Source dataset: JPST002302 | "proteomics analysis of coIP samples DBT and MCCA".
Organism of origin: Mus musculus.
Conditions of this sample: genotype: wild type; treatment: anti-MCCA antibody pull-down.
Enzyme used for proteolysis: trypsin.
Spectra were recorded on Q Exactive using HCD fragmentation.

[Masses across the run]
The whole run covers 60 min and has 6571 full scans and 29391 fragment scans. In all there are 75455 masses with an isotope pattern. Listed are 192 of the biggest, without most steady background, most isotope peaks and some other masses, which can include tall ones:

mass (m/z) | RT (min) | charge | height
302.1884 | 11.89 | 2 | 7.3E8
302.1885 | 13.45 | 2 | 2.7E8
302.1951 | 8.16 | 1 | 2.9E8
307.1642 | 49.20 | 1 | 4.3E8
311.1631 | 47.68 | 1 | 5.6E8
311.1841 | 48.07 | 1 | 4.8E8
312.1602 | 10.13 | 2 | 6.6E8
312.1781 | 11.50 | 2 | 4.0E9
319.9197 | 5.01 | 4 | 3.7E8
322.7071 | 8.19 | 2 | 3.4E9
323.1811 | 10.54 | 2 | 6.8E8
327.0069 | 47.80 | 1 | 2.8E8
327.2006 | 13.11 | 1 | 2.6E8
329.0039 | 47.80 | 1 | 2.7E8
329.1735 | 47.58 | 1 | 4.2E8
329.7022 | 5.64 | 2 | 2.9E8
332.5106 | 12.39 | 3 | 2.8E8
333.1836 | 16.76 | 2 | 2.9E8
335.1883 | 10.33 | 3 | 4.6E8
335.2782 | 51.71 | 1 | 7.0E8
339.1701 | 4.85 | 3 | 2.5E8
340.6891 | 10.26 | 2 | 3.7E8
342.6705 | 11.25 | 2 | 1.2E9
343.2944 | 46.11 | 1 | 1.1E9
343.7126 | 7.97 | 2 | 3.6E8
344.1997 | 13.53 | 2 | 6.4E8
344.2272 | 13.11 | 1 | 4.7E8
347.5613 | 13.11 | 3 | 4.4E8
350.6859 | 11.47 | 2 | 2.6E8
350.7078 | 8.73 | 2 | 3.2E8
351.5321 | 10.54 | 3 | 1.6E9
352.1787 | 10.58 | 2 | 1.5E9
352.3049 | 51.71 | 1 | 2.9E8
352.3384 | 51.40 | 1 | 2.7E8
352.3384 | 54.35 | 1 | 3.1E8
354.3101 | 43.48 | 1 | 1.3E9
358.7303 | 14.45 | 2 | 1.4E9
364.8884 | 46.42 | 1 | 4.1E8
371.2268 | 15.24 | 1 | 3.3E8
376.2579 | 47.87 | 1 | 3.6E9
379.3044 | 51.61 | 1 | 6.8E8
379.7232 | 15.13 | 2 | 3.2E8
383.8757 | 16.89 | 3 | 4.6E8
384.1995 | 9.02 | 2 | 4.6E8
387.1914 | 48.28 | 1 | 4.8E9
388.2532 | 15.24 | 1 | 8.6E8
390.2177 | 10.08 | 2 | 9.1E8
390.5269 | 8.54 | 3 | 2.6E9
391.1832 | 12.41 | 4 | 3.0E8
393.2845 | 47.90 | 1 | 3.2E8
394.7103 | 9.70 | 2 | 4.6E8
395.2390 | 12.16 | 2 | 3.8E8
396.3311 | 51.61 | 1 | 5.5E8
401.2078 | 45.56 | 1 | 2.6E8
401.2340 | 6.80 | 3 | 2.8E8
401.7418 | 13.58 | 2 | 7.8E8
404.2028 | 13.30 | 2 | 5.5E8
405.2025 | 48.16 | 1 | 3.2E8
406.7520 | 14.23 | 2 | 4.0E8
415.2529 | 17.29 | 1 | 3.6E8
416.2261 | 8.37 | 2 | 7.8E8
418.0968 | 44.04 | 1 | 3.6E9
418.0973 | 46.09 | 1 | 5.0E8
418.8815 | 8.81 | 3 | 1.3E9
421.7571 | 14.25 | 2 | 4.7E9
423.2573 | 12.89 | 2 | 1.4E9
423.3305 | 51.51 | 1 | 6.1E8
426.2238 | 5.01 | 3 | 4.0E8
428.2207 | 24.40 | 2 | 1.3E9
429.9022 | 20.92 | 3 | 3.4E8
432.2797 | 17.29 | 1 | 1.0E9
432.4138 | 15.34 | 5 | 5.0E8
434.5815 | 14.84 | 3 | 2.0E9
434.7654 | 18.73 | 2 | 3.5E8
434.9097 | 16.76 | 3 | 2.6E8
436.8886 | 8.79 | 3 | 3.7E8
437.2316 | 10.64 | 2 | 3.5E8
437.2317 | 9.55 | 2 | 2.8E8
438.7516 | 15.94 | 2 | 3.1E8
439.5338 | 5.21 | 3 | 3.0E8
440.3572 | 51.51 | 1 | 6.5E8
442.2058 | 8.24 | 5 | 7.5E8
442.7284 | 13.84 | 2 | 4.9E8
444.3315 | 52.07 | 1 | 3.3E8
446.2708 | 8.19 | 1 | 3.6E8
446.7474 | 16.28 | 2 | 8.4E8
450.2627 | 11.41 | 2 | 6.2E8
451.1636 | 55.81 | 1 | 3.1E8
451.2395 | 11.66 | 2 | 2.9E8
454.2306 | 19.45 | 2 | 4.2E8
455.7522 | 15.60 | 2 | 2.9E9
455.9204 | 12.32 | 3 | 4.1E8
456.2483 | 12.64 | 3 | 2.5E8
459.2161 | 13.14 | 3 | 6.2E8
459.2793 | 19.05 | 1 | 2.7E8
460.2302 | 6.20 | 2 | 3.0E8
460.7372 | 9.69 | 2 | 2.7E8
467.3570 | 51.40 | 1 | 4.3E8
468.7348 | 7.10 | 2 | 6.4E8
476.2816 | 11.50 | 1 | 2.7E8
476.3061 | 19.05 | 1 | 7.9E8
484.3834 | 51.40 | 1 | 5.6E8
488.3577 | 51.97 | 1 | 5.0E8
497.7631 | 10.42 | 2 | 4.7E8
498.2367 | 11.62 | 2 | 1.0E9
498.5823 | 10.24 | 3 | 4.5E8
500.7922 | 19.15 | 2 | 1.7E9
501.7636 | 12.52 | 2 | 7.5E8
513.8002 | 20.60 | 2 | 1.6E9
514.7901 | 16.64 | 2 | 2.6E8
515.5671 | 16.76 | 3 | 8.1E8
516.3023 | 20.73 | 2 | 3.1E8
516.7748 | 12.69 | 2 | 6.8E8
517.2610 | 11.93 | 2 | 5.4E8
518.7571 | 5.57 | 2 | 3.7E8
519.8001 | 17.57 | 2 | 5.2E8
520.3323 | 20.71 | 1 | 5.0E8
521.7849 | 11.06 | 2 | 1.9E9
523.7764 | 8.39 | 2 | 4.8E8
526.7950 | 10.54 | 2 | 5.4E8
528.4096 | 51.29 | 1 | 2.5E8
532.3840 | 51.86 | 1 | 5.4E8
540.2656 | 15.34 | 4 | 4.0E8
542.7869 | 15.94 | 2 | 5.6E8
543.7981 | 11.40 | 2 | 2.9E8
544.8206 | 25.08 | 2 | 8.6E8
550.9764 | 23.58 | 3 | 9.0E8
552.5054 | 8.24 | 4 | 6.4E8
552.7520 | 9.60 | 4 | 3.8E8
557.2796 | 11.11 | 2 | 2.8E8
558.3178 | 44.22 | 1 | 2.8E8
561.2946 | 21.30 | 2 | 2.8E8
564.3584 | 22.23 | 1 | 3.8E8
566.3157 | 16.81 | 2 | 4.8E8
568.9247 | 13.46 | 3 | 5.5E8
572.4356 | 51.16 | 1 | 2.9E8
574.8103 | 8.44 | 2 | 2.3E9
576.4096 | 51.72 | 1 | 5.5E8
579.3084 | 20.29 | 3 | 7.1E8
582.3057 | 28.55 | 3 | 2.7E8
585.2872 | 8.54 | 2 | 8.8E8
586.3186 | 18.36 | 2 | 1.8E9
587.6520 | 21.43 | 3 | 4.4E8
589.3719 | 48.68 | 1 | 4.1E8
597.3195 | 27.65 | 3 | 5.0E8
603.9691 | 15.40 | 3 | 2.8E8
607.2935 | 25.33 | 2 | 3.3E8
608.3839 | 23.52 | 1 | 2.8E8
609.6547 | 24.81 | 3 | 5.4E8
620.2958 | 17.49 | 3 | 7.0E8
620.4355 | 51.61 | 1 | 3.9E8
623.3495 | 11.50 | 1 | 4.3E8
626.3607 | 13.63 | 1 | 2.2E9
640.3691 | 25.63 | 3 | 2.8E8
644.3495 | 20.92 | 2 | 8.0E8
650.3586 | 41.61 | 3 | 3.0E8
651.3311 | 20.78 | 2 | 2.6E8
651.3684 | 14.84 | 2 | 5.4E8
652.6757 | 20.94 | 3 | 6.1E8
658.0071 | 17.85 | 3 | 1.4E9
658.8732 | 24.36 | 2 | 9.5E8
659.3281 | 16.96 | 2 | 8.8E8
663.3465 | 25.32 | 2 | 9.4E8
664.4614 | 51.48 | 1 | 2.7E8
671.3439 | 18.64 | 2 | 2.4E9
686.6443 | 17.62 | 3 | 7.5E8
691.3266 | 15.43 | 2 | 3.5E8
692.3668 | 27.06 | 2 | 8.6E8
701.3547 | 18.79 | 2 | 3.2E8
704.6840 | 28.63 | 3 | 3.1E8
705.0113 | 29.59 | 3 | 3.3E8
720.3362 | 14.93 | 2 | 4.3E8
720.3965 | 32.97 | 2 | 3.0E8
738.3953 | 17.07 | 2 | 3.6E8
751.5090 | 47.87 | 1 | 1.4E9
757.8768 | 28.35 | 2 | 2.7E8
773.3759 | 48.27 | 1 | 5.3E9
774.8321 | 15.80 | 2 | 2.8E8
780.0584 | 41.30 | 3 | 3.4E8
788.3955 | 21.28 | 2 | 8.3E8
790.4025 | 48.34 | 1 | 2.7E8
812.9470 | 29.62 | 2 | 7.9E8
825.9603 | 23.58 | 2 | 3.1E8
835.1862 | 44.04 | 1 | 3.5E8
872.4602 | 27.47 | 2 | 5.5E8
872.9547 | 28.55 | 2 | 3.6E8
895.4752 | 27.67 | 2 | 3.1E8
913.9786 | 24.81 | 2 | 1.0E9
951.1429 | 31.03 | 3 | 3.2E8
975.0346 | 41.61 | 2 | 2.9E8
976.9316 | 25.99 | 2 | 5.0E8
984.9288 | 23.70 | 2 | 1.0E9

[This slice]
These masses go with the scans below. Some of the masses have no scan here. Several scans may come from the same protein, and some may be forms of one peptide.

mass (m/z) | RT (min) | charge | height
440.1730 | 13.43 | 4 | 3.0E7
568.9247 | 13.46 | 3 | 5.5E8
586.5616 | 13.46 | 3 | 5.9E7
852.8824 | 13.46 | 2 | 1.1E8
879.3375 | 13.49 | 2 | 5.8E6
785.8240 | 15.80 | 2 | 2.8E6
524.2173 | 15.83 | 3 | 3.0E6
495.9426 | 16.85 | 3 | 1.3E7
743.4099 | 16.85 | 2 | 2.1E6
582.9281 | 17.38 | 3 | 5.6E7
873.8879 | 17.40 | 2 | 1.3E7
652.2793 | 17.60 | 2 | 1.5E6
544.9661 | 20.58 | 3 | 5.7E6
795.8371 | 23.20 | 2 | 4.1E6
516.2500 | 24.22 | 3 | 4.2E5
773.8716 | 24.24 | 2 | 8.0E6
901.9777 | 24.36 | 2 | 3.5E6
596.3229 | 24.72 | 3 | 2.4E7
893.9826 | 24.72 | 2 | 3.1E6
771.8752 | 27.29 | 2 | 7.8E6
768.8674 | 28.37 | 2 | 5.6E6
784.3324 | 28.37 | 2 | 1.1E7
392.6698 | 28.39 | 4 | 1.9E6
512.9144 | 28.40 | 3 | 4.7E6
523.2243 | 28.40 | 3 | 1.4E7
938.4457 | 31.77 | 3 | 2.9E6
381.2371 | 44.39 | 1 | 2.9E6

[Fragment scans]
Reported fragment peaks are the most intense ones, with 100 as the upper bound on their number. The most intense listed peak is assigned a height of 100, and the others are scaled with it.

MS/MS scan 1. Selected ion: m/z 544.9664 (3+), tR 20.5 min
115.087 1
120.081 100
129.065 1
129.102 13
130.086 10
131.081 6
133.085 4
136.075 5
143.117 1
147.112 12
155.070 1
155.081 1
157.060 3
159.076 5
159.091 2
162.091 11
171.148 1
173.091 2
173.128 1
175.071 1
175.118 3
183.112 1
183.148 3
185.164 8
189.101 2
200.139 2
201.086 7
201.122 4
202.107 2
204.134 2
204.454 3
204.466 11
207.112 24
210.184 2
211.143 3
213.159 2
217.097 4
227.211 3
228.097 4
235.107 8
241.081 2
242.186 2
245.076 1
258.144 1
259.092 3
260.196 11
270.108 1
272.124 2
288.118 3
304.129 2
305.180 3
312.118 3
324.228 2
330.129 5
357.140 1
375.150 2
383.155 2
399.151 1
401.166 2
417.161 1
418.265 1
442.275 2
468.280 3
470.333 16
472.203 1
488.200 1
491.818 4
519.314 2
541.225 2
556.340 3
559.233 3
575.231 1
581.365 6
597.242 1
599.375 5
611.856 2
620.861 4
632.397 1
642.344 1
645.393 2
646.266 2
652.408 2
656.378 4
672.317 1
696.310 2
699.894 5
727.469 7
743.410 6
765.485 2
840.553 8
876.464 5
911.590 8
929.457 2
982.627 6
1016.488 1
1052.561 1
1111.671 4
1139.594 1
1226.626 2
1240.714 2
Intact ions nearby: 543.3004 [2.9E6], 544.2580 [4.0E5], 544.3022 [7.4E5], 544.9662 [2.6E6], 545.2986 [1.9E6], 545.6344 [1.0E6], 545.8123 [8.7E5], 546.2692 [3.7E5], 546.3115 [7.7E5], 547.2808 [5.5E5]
Labelled peaks:
120.081 imm F
129.102 y1-H2O+
130.086 y1-NH3+
131.081 SA-CO internal
147.112 y1+
157.060 SS-H2O internal
159.076 SA internal
173.091 AE-CO internal
175.071 SS internal
183.148 PI-CO internal
201.086 AE internal
207.112 a2+
211.143 PI internal
217.097 b2-H2O+
235.107 b2+
241.081 EE-H2O internal
242.186 y2-H2O+
258.144 KE internal
259.092 EE internal
260.196 y2+
270.108 SAE-H2O internal
272.124 EAA internal
288.118 SAE internal
304.129 b3-H2O+
312.118 AEE-H2O internal
324.228 PII internal
330.129 AEE internal
375.150 SSAE internal
401.166 AEEA internal
417.161 SAEE internal
468.280 LKEP internal
470.333 y4+
491.818 y9++
556.340 y10++
581.365 y5-H2O+
599.375 y5+
611.856 y11-H2O++
620.861 y11++
656.378 y12++
699.894 y13++
727.469 y6+
743.410 y14++
840.553 y7+
911.590 y8+
982.627 y9+
1111.671 y10+
1240.714 y11+
Top candidate: FSSAEEAALKEPIIK
Reliability: 99%

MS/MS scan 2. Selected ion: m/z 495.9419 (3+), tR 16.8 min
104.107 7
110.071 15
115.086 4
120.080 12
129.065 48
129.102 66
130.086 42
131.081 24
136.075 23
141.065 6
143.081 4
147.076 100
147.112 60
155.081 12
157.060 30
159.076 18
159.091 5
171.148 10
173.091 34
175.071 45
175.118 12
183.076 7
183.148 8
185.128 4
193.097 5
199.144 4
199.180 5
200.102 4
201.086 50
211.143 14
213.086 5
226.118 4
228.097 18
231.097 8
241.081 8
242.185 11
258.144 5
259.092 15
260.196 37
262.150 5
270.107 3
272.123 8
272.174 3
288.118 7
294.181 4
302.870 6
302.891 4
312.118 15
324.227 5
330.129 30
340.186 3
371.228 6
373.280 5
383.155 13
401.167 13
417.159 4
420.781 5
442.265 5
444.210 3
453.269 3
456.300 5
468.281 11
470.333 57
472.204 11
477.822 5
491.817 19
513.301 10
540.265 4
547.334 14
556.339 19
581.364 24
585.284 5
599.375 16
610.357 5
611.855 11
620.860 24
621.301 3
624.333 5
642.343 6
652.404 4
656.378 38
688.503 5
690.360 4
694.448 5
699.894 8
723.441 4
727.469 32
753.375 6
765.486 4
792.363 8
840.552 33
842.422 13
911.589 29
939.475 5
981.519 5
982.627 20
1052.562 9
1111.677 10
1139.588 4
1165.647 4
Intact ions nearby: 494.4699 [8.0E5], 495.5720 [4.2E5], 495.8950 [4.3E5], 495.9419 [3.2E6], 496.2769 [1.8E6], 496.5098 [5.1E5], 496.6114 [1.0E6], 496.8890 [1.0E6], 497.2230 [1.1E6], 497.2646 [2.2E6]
Relative to scan 1, this peptide measures about 147.07 Da lighter. The peaks in common include scan 1's y8+, y9+, y9++, y10+, y10++, y11++, y12++ and y13++.
Labelled peaks:
115.086 AA-CO internal
129.102 y1-H2O+
130.086 y1-NH3+
131.081 SA-CO internal
141.065 SA-H2O internal
143.081 AA internal
147.076 a2+
147.112 y1+
157.060 b2-H2O+
159.076 SA internal
173.091 AE-CO internal
175.071 b2+
183.076 AE-H2O internal
183.148 PI-CO internal
185.128 AL internal
201.086 AE internal
211.143 PI internal
228.097 b3-H2O+
231.097 EE-CO internal
241.081 EE-H2O internal
242.185 y2-H2O+
258.144 KE internal
259.092 EE internal
260.196 y2+
270.107 SAE-H2O internal
272.123 EAA internal
288.118 SAE internal
312.118 AEE-H2O internal
324.227 PII internal
330.129 AEE internal
340.186 EPI internal
371.228 LKE internal
373.280 y3+
401.167 AEEA internal
417.159 SAEE internal
420.781 y7++
442.265 ALKE internal
453.269 EPII internal
456.300 y8++
468.281 LKEP internal
470.333 y4+
491.817 y9++
547.334 y10-H2O++
556.339 y10++
581.364 y5-H2O+
599.375 y5+
611.855 y11-H2O++
620.860 y11++
656.378 y12++
699.894 y13++
727.469 y6+
840.552 y7+
911.589 y8+
982.627 y9+
1111.677 y10+
Top candidate: SSAEEAALKEPIIK
Reliability: 99%

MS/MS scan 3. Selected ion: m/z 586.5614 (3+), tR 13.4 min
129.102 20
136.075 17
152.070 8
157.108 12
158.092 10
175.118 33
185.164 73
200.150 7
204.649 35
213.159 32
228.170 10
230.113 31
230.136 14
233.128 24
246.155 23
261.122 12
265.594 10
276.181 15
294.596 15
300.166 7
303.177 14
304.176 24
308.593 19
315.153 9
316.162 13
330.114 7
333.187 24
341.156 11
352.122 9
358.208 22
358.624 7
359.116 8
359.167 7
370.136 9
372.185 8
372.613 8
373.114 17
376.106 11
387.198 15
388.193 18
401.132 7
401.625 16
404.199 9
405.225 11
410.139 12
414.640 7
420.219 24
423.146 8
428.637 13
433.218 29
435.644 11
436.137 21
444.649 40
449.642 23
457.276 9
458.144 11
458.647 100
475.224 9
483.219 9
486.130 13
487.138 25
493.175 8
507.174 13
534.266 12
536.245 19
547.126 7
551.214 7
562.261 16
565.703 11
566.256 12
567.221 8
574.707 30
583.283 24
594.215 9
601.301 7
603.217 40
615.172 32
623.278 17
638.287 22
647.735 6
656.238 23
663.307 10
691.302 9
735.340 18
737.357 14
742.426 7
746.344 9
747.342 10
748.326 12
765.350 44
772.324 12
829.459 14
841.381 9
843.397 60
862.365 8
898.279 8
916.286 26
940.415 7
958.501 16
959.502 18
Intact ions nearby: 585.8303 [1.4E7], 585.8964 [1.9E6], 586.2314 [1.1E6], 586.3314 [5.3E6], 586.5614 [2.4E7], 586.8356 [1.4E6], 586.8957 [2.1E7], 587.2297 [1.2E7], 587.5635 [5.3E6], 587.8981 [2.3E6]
Labelled peaks:
136.075 imm Y
157.108 y1-H2O+
158.092 y1-NH3+
175.118 y1+
246.155 y2+
276.181 a2+
304.176 b2+
316.162 y3-NH3+
333.187 y3+
372.613 b5++
405.225 a3+
420.219 y4+
433.218 b3+
458.144 b7++
566.256 y5-NH3+
583.283 y5+
615.172 b4+
746.344 y6+
843.397 y7+
940.415 y8-NH3+
Top candidate: RFEEEGNPYYSSAR, carrying an iron(III) ion in place of three protons (+52.911 Da) at an undetermined site
Reliability: 90%

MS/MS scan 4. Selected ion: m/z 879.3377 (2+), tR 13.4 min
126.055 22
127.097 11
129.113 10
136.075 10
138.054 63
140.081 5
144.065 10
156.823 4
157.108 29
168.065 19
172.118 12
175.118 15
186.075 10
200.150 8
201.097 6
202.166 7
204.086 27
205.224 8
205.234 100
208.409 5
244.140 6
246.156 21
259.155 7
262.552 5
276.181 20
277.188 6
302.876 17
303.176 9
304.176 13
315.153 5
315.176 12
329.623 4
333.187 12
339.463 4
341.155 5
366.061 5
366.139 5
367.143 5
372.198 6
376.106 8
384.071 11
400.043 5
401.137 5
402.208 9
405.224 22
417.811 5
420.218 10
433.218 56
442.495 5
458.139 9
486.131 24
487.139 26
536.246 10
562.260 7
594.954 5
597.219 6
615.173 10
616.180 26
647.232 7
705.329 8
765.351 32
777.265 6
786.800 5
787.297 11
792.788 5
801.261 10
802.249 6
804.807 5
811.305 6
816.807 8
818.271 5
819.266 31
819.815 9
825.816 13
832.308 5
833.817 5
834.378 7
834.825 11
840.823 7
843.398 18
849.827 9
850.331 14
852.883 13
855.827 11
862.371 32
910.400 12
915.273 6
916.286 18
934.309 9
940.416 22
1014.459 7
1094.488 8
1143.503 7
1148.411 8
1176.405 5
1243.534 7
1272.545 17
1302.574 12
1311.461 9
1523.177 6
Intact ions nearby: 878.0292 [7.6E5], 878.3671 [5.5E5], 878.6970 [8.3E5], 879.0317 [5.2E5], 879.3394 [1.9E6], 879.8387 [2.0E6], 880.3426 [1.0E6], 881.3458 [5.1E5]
The same neutral mass as scan 3, in a different charge state and at about the same time. A modification may sit on another residue here, which would move the fragments between the two sites. The peaks in common include that scan's b2+, b4+, b7++, y1+, y2+, y3+, y4+ and y7+.
Labelled peaks:
129.113 a1+
136.075 imm Y
157.108 y1-H2O+
175.118 y1+
246.156 y2+
276.181 a2+
304.176 b2+
315.176 y3-H2O+
333.187 y3+
402.208 y4-H2O+
420.218 y4+
458.139 b7++
486.131 b3+
615.173 b4+
843.398 y7+
915.273 b7+
940.416 y8-NH3+
1014.459 y9+
1143.503 y10+
1272.545 y11+
Top candidate: RFEEEGNPYYSSAR + an iron(III) ion in place of three protons (+52.911 Da) (site open)
Reliability: 90%

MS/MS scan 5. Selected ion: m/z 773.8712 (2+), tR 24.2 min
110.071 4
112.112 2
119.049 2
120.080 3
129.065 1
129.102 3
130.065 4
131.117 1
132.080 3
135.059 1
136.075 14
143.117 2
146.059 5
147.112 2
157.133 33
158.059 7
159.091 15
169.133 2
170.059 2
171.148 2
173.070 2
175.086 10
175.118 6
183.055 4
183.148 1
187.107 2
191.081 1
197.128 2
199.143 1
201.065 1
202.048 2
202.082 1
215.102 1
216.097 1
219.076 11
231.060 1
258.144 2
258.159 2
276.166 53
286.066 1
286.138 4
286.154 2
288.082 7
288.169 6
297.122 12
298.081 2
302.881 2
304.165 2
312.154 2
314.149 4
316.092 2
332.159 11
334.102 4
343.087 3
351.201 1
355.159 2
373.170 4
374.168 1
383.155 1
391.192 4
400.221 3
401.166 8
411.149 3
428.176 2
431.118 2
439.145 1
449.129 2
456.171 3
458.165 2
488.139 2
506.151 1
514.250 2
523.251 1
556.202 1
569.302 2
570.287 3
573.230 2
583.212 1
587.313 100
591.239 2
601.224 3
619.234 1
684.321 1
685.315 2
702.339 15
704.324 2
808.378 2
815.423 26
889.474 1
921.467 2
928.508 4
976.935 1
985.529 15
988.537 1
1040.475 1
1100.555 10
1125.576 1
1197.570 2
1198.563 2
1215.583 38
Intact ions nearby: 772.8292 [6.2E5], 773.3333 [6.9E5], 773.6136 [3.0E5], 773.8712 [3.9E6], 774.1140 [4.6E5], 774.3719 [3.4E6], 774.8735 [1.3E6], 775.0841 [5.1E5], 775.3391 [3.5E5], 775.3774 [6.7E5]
Labelled peaks:
159.091 imm W
169.133 PV-CO internal
175.118 y1+
187.107 VD-CO internal
197.128 PV internal
215.102 VD internal
231.060 DD internal
276.166 y2+
286.138 DGI internal
288.082 DDG internal
304.165 a2+
312.154 DPV internal
314.149 b2-H2O+
332.159 b2+
334.102 W(diox)D internal
374.168 y3-NH3+
391.192 y3+
401.166 DDGI internal
449.129 W(diox)DD internal
506.151 W(diox)DDG internal
569.302 y5-H2O+
570.287 y5-NH3+
587.313 y5+
591.239 a5+
601.224 b5-H2O+
619.234 b5+
685.315 y6-NH3+
702.339 y6+
815.423 y7+
928.508 y8+
985.529 y9+
1100.555 y10+
1197.570 y11-H2O+
1198.563 y11-NH3+
1215.583 y11+
Top candidate: LW(diox)DDGIIDPVDTR
Reliability: 90%

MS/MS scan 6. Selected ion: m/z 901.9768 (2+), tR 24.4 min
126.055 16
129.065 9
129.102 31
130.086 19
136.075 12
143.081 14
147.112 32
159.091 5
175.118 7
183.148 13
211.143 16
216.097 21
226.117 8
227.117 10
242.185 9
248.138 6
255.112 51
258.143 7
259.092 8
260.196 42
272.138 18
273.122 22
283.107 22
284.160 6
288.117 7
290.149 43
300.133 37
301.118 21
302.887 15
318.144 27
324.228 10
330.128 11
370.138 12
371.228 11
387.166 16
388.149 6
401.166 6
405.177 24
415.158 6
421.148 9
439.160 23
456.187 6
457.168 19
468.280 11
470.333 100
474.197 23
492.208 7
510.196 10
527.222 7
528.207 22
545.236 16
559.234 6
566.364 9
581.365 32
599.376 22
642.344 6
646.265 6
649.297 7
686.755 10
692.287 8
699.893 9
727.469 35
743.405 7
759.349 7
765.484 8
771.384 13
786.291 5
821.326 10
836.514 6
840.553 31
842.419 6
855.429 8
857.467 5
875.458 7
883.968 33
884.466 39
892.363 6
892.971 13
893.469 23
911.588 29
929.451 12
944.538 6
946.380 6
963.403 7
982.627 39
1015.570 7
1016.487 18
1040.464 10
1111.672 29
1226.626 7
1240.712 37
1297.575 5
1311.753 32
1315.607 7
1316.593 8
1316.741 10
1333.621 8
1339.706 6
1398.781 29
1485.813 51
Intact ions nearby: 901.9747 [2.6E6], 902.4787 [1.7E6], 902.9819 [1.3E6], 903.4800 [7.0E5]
Labelled peaks:
129.102 y1-H2O+
130.086 y1-NH3+
143.081 a1+
147.112 y1+
183.148 PI-CO internal
211.143 PI internal
242.185 y2-H2O+
258.143 KE internal
259.092 EE internal
260.196 y2+
288.117 SAE internal
290.149 a2+
300.133 b2-H2O+
301.118 b2-NH3+
318.144 b2+
324.228 PII internal
330.128 AEE internal
371.228 LKE internal
387.166 b3-H2O+
388.149 b3-NH3+
401.166 AEEA internal
405.177 b3+
468.280 LKEP internal
470.333 y4+
474.197 b4-H2O+
492.208 b4+
545.236 b5-H2O+
581.365 y5-H2O+
599.376 y5+
692.287 b6+
699.893 y13++
727.469 y6+
743.405 y14++
821.326 b7+
840.553 y7+
892.363 b8+
892.971 prec-H2O++
893.469 prec-NH3++
911.588 y8+
946.380 b9-NH3+
963.403 b9+
982.627 y9+
1111.672 y10+
1240.712 y11+
1311.753 y12+
1315.607 b12-H2O+
1316.593 b12-NH3+
1333.621 b12+
1398.781 y13+
1485.813 y14+
Top candidate: (ac)-QFSSAEEAALKEPIIK
Reliability: 35%
Competing matches: anything else - 65%

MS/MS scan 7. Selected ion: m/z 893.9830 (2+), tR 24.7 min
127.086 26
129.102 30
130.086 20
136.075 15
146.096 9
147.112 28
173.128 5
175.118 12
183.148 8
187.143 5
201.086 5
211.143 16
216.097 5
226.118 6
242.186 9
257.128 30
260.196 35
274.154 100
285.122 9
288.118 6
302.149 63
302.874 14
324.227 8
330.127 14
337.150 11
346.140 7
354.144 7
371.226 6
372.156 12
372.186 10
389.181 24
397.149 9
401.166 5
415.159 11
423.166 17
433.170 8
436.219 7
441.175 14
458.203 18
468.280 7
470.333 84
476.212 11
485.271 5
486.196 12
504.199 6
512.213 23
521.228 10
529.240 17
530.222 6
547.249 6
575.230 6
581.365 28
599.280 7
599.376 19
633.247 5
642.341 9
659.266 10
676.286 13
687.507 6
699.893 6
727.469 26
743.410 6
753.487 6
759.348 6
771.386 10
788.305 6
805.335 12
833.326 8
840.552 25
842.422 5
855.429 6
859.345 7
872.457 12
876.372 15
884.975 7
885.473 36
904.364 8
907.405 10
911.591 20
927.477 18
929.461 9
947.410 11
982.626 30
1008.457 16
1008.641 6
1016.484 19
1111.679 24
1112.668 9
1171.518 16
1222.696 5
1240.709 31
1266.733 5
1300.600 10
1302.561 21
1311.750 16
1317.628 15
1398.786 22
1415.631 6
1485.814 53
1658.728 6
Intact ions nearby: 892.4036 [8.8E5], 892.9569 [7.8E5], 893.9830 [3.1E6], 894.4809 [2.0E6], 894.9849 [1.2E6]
Against scan 1, this peptide measures about 154.07 Da heavier. Shared peaks include that scan's y6+, y7+, y8+, y9+, y10+, y11+, y13++ and y14++. Shifted by that mass: that scan's b2+ to 389.181 (b3+ here).
Labelled peaks:
127.086 a1+
129.102 y1-H2O+
130.086 y1-NH3+
147.112 y1+
183.148 PI-CO internal
201.086 AE internal
211.143 PI internal
242.186 y2-H2O+
260.196 y2+
274.154 a2+
285.122 b2-NH3+
288.118 SAE internal
302.149 b2+
324.227 PII internal
330.127 AEE internal
371.226 LKE internal
372.156 b3-NH3+
389.181 b3+
401.166 AEEA internal
458.203 b4-H2O+
468.280 LKEP internal
470.333 y4+
476.212 b4+
529.240 b5-H2O+
530.222 b5-NH3+
547.249 b5+
581.365 y5-H2O+
599.376 y5+
659.266 b6-NH3+
676.286 b6+
699.893 y13++
727.469 y6+
743.410 y14++
788.305 b7-NH3+
805.335 b7+
840.552 y7+
859.345 b8-NH3+
876.372 b8+
884.975 prec-H2O++
885.473 prec-NH3++
911.591 y8+
947.410 b9+
982.626 y9+
1111.679 y10+
1222.696 y11-H2O+
1240.709 y11+
1300.600 b12-NH3+
1311.750 y12+
1317.628 b12+
1398.786 y13+
1485.814 y14+
Top candidate: (+26)-QFSSAEEAALKEPIIK
Reliability: 85%
Competing matches: anything else - 15%

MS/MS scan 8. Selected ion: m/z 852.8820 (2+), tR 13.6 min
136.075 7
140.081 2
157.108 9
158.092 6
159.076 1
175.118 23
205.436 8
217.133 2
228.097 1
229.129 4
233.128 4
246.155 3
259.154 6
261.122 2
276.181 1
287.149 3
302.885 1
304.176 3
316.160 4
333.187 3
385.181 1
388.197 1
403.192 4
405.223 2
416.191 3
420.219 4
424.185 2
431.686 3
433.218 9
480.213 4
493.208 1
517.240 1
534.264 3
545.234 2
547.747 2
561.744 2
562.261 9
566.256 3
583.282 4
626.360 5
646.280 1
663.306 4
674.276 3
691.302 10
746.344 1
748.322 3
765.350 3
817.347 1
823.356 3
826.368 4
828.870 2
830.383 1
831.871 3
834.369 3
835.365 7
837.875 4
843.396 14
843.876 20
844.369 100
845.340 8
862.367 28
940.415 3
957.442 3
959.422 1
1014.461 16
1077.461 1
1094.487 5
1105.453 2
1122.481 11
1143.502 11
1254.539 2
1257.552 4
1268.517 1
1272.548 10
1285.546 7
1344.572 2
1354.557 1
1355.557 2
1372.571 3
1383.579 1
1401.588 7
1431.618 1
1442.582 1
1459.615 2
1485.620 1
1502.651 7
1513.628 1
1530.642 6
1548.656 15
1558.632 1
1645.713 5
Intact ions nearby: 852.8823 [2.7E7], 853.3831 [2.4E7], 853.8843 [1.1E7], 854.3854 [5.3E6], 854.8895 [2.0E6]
Relative to scan 4, this peptide measures about 52.91 Da lighter. Recurring here: scan 4's y1+, y2+, y3+, y4+, y7+, y9+, y10+ and y11+. Moved by the same mass, divided by the ion's charge: scan 4's b3+ to 433.218, b4+ to 562.261, b7+ to 862.367, b7++ to 431.686.
Labelled peaks:
136.075 imm Y
157.108 y1-H2O+
158.092 y1-NH3+
159.076 SA internal
175.118 y1+
229.129 y2-NH3+
233.128 PY-CO internal
246.155 y2+
261.122 PY internal
276.181 a2+
287.149 b2-NH3+
304.176 b2+
316.160 y3-NH3+
333.187 y3+
403.192 y4-NH3+
405.223 a3+
416.191 b3-NH3+
420.219 y4+
424.185 PYY internal
431.686 b7++
433.218 b3+
480.213 b8++
534.264 a4+
545.234 b4-NH3+
561.744 b9++
562.261 b4+
566.256 y5-NH3+
583.282 y5+
663.306 a5+
674.276 b5-NH3+
691.302 b5+
746.344 y6+
748.322 b6+
826.368 y7-NH3+
834.369 a7+
843.396 y7+
843.876 prec-H2O++
844.369 prec-NH3++
845.340 b7-NH3+
862.367 b7+
940.415 y8-NH3+
957.442 y8+
959.422 b8+
1014.461 y9+
1094.487 a9+
1105.453 b9-NH3+
1122.481 b9+
1143.502 y10+
1254.539 y11-H2O+
1257.552 a10+
1268.517 b10-NH3+
1272.548 y11+
1285.546 b10+
1344.572 a11+
1354.557 b11-H2O+
1355.557 b11-NH3+
1372.571 b11+
1383.579 y12-H2O+
1401.588 y12+
1431.618 a12+
1442.582 b12-NH3+
1459.615 b12+
1502.651 a13+
1513.628 b13-NH3+
1530.642 b13+
1548.656 y13+
Top candidate: RFEEEGNPYYSSAR
Reliability: 99%

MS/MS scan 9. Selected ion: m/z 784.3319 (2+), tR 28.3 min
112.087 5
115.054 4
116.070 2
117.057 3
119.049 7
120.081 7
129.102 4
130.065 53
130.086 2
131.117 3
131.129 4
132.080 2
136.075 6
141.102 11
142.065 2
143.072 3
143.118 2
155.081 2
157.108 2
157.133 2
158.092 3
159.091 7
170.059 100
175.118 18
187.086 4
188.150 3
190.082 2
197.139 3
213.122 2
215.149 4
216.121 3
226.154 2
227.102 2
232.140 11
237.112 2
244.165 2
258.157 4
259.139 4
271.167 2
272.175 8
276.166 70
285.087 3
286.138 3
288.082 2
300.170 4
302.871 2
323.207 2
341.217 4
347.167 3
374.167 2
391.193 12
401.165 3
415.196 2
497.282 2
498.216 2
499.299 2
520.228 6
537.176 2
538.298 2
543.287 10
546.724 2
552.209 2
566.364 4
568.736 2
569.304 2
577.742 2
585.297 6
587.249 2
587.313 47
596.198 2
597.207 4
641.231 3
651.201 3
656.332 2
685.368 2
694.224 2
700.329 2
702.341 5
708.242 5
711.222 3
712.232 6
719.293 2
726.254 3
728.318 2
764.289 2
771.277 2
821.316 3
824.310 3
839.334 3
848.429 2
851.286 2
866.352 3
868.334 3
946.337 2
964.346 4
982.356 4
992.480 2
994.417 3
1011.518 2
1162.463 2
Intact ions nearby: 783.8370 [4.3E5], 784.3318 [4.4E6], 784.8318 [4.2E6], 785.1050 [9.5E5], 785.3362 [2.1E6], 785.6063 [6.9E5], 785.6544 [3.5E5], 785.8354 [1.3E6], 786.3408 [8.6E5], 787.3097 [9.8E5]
Relative to scan 5, this peptide measures about 20.92 Da heavier. Shared peaks include that scan's y1+, y2+, y3+ and y5+.
Labelled peaks:
112.087 imm R-NH3
157.108 y1-H2O+
158.092 y1-NH3+
159.091 imm W
175.118 y1+
258.157 y2-H2O+
259.139 y2-NH3+
272.175 a2+
276.166 y2+
286.138 DGI internal
288.082 DDG internal
300.170 b2+
374.167 y3-NH3+
391.193 y3+
401.165 DDGI internal
415.196 b3+
569.304 y5-H2O+
587.249 b5+
587.313 y5+
700.329 b6+
868.334 y7+
Top candidate: LWDDGIIDPVDTR and an iron(III) ion in place of three protons (+52.911 Da), position not fixed by the fragments
Reliability: 90%

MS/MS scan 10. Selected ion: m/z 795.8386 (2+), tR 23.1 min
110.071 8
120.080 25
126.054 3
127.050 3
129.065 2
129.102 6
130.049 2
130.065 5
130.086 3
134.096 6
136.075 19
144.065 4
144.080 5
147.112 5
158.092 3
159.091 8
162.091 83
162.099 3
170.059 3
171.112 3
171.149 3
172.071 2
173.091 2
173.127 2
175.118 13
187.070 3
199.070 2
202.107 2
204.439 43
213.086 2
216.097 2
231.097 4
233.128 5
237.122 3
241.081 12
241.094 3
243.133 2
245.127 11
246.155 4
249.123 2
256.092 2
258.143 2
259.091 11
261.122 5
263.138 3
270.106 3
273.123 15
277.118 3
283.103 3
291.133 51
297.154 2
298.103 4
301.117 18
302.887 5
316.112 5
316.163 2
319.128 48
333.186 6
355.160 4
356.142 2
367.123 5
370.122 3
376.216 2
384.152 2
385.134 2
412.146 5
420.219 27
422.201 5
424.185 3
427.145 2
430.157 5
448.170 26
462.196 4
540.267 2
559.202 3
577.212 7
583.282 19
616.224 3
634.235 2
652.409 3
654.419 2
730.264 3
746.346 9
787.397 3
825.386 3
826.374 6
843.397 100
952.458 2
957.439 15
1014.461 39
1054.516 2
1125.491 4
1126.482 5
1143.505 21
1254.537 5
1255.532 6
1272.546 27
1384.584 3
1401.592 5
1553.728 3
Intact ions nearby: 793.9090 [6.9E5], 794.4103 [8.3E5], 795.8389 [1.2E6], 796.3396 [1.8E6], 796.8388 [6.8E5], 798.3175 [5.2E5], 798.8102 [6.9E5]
Relative to scan 8, this peptide measures about 114.09 Da lighter. Recurring here: that scan's y5+, y6+, y7+, y8+, y9+, y10+, y11+ and y12+. Shifted by that mass: scan 8's b3+ to 319.128 (b2+ here), b4+ to 448.170 (b3+ here), b5+ to 577.212 (b4+ here), b6+ to 634.235 (b5+ here).
Labelled peaks:
120.080 imm F
136.075 imm Y
158.092 y1-NH3+
162.091 a1+
172.071 GN internal
175.118 y1+
187.070 EG internal
231.097 EE-CO internal
233.128 PY-CO internal
241.081 EE-H2O internal
246.155 y2+
259.091 EE internal
261.122 PY internal
291.133 a2+
298.103 EEG-H2O internal
301.117 b2-H2O+
316.112 EEG internal
316.163 y3-NH3+
319.128 b2+
333.186 y3+
420.219 y4+
422.201 y7++
424.185 PYY internal
430.157 b3-H2O+
448.170 b3+
559.202 b4-H2O+
577.212 b4+
583.282 y5+
616.224 b5-H2O+
634.235 b5+
730.264 b6-H2O+
746.346 y6+
825.386 y7-H2O+
826.374 y7-NH3+
843.397 y7+
957.439 y8+
1014.461 y9+
1125.491 y10-H2O+
1126.482 y10-NH3+
1143.505 y10+
1254.537 y11-H2O+
1255.532 y11-H2O+ M+1
1272.546 y11+
1401.592 y12+
Top candidate: (ac)-FEEEGNPYYSSAR
Reliability: 75%
Competing matches: anything else - 25%

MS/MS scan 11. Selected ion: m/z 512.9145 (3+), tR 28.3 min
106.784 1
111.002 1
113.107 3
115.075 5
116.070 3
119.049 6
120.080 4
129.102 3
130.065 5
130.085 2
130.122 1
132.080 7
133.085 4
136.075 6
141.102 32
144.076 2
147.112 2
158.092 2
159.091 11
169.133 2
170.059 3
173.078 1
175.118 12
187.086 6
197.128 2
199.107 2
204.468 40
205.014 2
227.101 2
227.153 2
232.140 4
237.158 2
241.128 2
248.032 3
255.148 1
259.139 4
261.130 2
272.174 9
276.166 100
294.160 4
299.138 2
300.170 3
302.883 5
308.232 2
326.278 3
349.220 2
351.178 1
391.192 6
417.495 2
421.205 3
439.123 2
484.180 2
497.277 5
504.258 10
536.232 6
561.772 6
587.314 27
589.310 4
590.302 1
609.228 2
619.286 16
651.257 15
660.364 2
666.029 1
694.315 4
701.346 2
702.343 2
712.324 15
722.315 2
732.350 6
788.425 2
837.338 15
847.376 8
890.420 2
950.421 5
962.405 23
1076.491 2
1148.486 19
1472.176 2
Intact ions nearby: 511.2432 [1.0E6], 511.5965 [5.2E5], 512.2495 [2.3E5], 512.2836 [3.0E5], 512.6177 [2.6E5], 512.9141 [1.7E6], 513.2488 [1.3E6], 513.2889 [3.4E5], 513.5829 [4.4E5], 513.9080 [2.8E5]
Relative to scan 5, the neutral mass is about 10.01 Da lighter. The peaks in common include that scan's y1+, y2+, y3+, y5+ and y6+. Shifted by that mass: that scan's b5+ to 609.228.
Labelled peaks:
158.092 y1-NH3+
159.091 imm W
169.133 PV-CO internal
175.118 y1+
197.128 PV internal
259.139 y2-NH3+
272.174 a2+
276.166 y2+
294.160 y5++
300.170 b2+
391.192 y3+
421.205 D(na)GII internal
439.123 WDD(na) internal
561.772 y10++
587.314 y5+
609.228 b5+
619.286 y11++
694.315 a6+
702.343 y6+
712.324 y12++
722.315 b6+
950.421 b8+
Top candidate: LWDDGIIDPVDTR with a sodium ion in place of a proton (+21.982 Da) (unlocalised)
Reliability: 90%

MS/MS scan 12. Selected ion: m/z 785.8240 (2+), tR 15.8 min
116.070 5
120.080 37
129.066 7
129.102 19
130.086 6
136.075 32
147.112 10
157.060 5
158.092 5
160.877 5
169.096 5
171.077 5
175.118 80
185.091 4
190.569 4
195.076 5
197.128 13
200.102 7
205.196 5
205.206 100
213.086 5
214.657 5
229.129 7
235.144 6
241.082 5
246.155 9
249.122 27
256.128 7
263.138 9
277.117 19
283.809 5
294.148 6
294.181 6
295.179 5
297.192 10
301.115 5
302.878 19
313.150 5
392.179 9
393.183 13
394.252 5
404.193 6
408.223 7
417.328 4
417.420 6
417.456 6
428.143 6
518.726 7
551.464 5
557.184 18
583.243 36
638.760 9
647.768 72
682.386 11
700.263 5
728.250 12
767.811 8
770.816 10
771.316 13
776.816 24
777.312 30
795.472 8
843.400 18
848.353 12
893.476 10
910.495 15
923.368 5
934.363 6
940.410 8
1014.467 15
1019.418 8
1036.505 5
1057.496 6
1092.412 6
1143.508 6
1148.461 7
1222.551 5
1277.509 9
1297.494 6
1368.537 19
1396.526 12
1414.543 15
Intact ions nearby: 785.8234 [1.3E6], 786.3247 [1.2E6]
Against scan 8, the neutral mass is about 134.12 Da lighter. The peaks in common include scan 8's y1+, y2+, y7+, y9+ and y10+. Moved by the same mass: that scan's b4+ to 428.143 (b3+ here), b5+ to 557.184 (b4+ here), b7+ to 728.250 (b6+ here), b13+ to 1396.526 (b12+ here).
Labelled peaks:
120.080 imm F
136.075 imm Y
158.092 y1-NH3+
175.118 y1+
229.129 y2-NH3+
246.155 y2+
249.122 a2+
277.117 b2+
301.115 EGN internal
428.143 b3+
557.184 b4+
638.760 y11-H2O++
647.768 y11++
728.250 b6+
776.816 prec-H2O++
777.312 prec-NH3++
843.400 y7+
940.410 y8-NH3+
1014.467 y9+
1143.508 y10+
1277.509 y11-NH3+
1368.537 a12+
1396.526 b12+
Top candidate: FEEEGNPYYSSAR and a sodium ion in place of a proton (+21.982 Da), position not fixed by the fragments
Reliability: 90%

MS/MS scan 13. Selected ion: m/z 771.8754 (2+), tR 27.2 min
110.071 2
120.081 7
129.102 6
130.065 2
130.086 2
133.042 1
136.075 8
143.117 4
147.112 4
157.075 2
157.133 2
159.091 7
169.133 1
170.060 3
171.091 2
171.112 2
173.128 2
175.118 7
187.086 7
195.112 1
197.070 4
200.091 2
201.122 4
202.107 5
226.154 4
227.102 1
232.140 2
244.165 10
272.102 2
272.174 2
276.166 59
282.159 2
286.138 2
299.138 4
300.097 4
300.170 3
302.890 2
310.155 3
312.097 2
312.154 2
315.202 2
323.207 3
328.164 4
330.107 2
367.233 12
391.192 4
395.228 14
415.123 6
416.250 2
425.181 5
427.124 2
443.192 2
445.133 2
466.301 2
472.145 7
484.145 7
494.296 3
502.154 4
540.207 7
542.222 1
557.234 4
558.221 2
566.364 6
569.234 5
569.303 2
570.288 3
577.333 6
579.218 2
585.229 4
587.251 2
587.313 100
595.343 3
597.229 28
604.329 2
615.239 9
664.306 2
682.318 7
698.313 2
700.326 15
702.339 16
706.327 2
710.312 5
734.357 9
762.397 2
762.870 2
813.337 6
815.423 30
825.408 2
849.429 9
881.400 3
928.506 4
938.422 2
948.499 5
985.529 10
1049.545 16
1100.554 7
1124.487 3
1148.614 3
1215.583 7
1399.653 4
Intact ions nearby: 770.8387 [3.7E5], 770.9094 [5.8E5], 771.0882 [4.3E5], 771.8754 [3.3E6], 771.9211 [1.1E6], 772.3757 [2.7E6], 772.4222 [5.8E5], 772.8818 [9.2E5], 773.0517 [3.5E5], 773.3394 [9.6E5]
Against scan 5, the neutral mass is about 3.99 Da lighter. Recurring here: scan 5's y3+, y5+, y6+, y7+, y8+, y9+, y10+ and y11+. Moved by the same mass: scan 5's b2+ to 328.164, b5+ to 615.239.
Labelled peaks:
143.117 GI-CO internal
159.091 imm W
171.112 GI internal
175.118 y1+
276.166 y2+
286.138 DGI internal
300.170 a2+
310.155 b2-H2O+
312.154 DPV internal
328.164 b2+
391.192 y3+
425.181 b3-H2O+
443.192 b3+
540.207 b4-H2O+
558.221 b4+
569.303 y5-H2O+
570.288 y5-NH3+
587.313 y5+
597.229 b5-H2O+
615.239 b5+
702.339 y6+
710.312 b6-H2O+
762.870 prec-H2O++
815.423 y7+
928.506 y8+
938.422 b8-H2O+
985.529 y9+
1100.554 y10+
1215.583 y11+
Top candidate: (fo)-LWDDGIIDPVDTR
Reliability: 75%
Competing matches: anything else - 25%

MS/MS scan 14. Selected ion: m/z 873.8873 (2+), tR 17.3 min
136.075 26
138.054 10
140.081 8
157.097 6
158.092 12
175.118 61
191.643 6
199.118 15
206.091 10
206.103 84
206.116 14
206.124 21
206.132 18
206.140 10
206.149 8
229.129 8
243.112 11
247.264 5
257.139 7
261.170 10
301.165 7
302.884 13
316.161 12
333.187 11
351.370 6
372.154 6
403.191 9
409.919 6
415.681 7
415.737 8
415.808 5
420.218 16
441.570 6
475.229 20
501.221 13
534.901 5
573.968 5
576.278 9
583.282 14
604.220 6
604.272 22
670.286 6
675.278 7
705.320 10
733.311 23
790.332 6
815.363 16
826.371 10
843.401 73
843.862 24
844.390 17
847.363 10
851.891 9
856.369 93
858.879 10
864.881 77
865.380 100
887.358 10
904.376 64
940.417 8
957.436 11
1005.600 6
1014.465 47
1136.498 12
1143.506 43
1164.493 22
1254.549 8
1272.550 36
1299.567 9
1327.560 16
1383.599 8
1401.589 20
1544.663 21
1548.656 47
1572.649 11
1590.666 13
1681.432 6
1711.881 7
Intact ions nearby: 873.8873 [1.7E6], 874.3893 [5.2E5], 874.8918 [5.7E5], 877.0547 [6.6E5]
Compared with scan 8, this peptide measures about 42.01 Da heavier. Recurring here: that scan's y5+, y7+, y8+, y9+, y10+, y11+, y12+ and y13+. Moved by the same mass: that scan's b3+ to 475.229, b4+ to 604.272, b5+ to 733.311, b6+ to 790.332, b7+ to 904.376.
Labelled peaks:
136.075 imm Y
158.092 y1-NH3+
175.118 y1+
199.118 b1+
229.129 y2-NH3+
316.161 y3-NH3+
333.187 y3+
403.191 y4-NH3+
420.218 y4+
475.229 b3+
501.221 b8++
576.278 a4+
583.282 y5+
604.272 b4+
705.320 a5+
733.311 b5+
790.332 b6+
826.371 y7-NH3+
843.401 y7+
864.881 prec-H2O++
865.380 prec-NH3++
887.358 b7-NH3+
904.376 b7+
940.417 y8-NH3+
957.436 y8+
1014.465 y9+
1136.498 a9+
1143.506 y10+
1164.493 b9+
1254.549 y11-H2O+
1272.550 y11+
1299.567 a10+
1327.560 b10+
1401.589 y12+
1544.663 a13+
1548.656 y13+
1572.649 b13+
Top candidate: (ac)-RFEEEGNPYYSSAR
Reliability: 90%

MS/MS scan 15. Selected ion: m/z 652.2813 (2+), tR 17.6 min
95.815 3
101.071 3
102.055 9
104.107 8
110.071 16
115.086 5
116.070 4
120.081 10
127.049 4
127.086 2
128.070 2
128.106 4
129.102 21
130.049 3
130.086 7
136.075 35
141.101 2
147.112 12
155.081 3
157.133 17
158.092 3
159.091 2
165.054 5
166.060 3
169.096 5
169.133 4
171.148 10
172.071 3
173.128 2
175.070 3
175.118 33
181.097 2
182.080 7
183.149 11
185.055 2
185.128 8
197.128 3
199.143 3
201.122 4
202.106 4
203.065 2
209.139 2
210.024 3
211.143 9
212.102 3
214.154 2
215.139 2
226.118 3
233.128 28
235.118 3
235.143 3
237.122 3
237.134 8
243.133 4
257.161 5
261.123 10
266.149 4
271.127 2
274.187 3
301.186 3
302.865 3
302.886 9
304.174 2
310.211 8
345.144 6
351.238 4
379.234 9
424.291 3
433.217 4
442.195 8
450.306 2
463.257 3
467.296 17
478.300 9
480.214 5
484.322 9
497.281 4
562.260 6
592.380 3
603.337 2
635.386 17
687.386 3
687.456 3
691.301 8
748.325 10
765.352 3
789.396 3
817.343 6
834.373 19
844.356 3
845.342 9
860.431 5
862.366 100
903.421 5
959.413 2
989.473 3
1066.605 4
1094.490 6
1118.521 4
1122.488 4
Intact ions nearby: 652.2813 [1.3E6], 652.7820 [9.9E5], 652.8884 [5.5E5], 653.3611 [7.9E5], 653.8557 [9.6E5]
Compared with scan 8, this peptide measures about 401.20 Da lighter. Shared peaks include that scan's b3+, b4+, b5+, b6+, b7+, b8+, b8++ and b9+. Moved by the same mass: that scan's y5+ to 182.080 (y1+ here), y6+ to 345.144 (y2+ here), y7+ to 442.195 (y3+ here).
Labelled peaks:
102.055 imm E
120.081 imm F
136.075 imm Y
182.080 y1+
304.174 b2+
345.144 y2+
433.217 b3+
442.195 y3+
480.214 b8++
562.260 b4+
691.301 b5+
748.325 b6+
834.373 a7+
844.356 b7-H2O+
845.342 b7-NH3+
862.366 b7+
959.413 b8+
1094.490 a9+
1122.488 b9+
Top candidate: RFEEEGNPYY
Reliability: 99%

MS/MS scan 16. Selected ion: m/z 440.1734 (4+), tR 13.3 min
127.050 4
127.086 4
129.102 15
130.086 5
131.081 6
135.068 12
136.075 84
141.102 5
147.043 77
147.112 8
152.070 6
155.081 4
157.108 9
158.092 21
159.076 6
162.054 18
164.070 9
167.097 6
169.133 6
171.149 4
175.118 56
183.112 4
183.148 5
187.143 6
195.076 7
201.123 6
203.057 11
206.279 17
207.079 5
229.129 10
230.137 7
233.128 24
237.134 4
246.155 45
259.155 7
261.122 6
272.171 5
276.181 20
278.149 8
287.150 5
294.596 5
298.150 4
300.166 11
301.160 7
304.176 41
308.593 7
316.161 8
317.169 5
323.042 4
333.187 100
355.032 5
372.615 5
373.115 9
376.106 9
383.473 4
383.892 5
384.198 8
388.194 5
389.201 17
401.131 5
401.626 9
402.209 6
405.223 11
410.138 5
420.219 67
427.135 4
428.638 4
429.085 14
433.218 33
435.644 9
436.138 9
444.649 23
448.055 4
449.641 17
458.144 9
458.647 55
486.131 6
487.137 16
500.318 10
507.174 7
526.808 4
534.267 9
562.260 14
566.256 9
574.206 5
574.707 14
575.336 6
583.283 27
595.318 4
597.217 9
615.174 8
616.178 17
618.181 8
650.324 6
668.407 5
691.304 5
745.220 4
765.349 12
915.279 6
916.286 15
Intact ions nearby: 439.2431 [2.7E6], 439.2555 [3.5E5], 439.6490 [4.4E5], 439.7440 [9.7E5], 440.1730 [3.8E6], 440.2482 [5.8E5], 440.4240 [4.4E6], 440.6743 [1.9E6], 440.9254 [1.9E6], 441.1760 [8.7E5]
Same neutral mass as scan 3, at another charge and at about the same time. A modification may sit on another residue here, which would move the fragments between the two sites. Recurring here: scan 3's b3+, b5++, b7++, y1+, y2+, y3+, y4+ and y5+.
Labelled peaks:
131.081 SA-CO internal
136.075 imm Y
157.108 y1-H2O+
158.092 y1-NH3+
159.076 SA internal
167.097 y3++
175.118 y1+
229.129 y2-NH3+
233.128 PY-CO internal
246.155 y2+
261.122 PY internal
276.181 a2+
287.150 b2-NH3+
304.176 b2+
316.161 y3-NH3+
333.187 y3+
372.615 b5++
402.209 y4-H2O+
405.223 a3+
420.219 y4+
433.218 b3+
458.144 b7++
534.267 a4+
562.260 b4+
566.256 y5-NH3+
583.283 y5+
915.279 b7+
Top candidate: RFEEEGNPYYSSAR with an iron(III) ion in place of three protons (+52.911 Da) (unlocalised)
Reliability: 90%

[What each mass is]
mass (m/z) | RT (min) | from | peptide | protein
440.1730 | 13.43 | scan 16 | RFEEEGNPYYSSAR with an iron(III) ion in place of three protons (+52.911 Da); the site is not settled | Mccc2
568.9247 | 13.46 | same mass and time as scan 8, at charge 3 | RFEEEGNPYYSSAR | Mccc2
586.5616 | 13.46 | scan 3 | RFEEEGNPYYSSAR with an iron(III) ion in place of three protons (+52.911 Da) (unlocalised) | Mccc2
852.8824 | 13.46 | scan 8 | RFEEEGNPYYSSAR | Mccc2
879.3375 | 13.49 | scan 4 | RFEEEGNPYYSSAR and an iron(III) ion in place of three protons (+52.911 Da), position not fixed by the fragments | Mccc2
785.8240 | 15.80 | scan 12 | FEEEGNPYYSSAR, carrying a sodium ion in place of a proton (+21.982 Da) at an undetermined site | Mccc2
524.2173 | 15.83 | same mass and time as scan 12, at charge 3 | FEEEGNPYYSSAR plus a sodium ion in place of a proton (+21.982 Da), site not determined | Mccc2
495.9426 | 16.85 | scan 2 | SSAEEAALKEPIIK | Mccc2
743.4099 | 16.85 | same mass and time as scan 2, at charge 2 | SSAEEAALKEPIIK | Mccc2
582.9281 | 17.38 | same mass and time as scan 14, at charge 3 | (ac)-RFEEEGNPYYSSAR | Mccc2
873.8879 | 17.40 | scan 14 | (ac)-RFEEEGNPYYSSAR | Mccc2
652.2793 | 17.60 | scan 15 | RFEEEGNPYY | Mccc2
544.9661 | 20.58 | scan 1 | FSSAEEAALKEPIIK | Mccc2
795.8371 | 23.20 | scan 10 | (ac)-FEEEGNPYYSSAR (uncertain) | Mccc2, if the peptide is right
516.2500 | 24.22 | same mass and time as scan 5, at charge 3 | LW(diox)DDGIIDPVDTR | Mccc2
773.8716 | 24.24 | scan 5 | LW(diox)DDGIIDPVDTR | Mccc2
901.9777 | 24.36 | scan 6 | (ac)-QFSSAEEAALKEPIIK (only a guess) | Mccc2, if the peptide is right
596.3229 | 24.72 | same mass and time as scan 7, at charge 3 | (+26)-QFSSAEEAALKEPIIK | Mccc2
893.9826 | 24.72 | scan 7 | (+26)-QFSSAEEAALKEPIIK | Mccc2
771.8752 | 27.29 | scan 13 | (fo)-LWDDGIIDPVDTR (uncertain) | Mccc2, if the peptide is right
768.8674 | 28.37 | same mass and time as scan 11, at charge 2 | LWDDGIIDPVDTR with a sodium ion in place of a proton (+21.982 Da); the site is not settled | Mccc2
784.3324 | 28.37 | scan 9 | LWDDGIIDPVDTR, carrying an iron(III) ion in place of three protons (+52.911 Da) at an undetermined site | Mccc2
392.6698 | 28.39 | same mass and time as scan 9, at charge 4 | LWDDGIIDPVDTR + an iron(III) ion in place of three protons (+52.911 Da) (site open) | Mccc2
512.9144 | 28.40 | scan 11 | LWDDGIIDPVDTR, carrying a sodium ion in place of a proton (+21.982 Da) at an undetermined site | Mccc2
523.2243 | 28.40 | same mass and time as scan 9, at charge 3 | LWDDGIIDPVDTR + an iron(III) ion in place of three protons (+52.911 Da) (site open) | Mccc2
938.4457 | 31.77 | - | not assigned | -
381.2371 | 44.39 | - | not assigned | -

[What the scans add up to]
- Scans 1, 2, 3, 4, 5, 7, 8, 9, 11, 12, 14, 15 and 16: 7 peptides of Methylcrotonoyl-CoA carboxylase beta chain, mitochondrial (Mccc2, Q3ULD5). These scans cover residues 496-538 of its 563 residues. Scans 6, 10 and 13 may belong here too.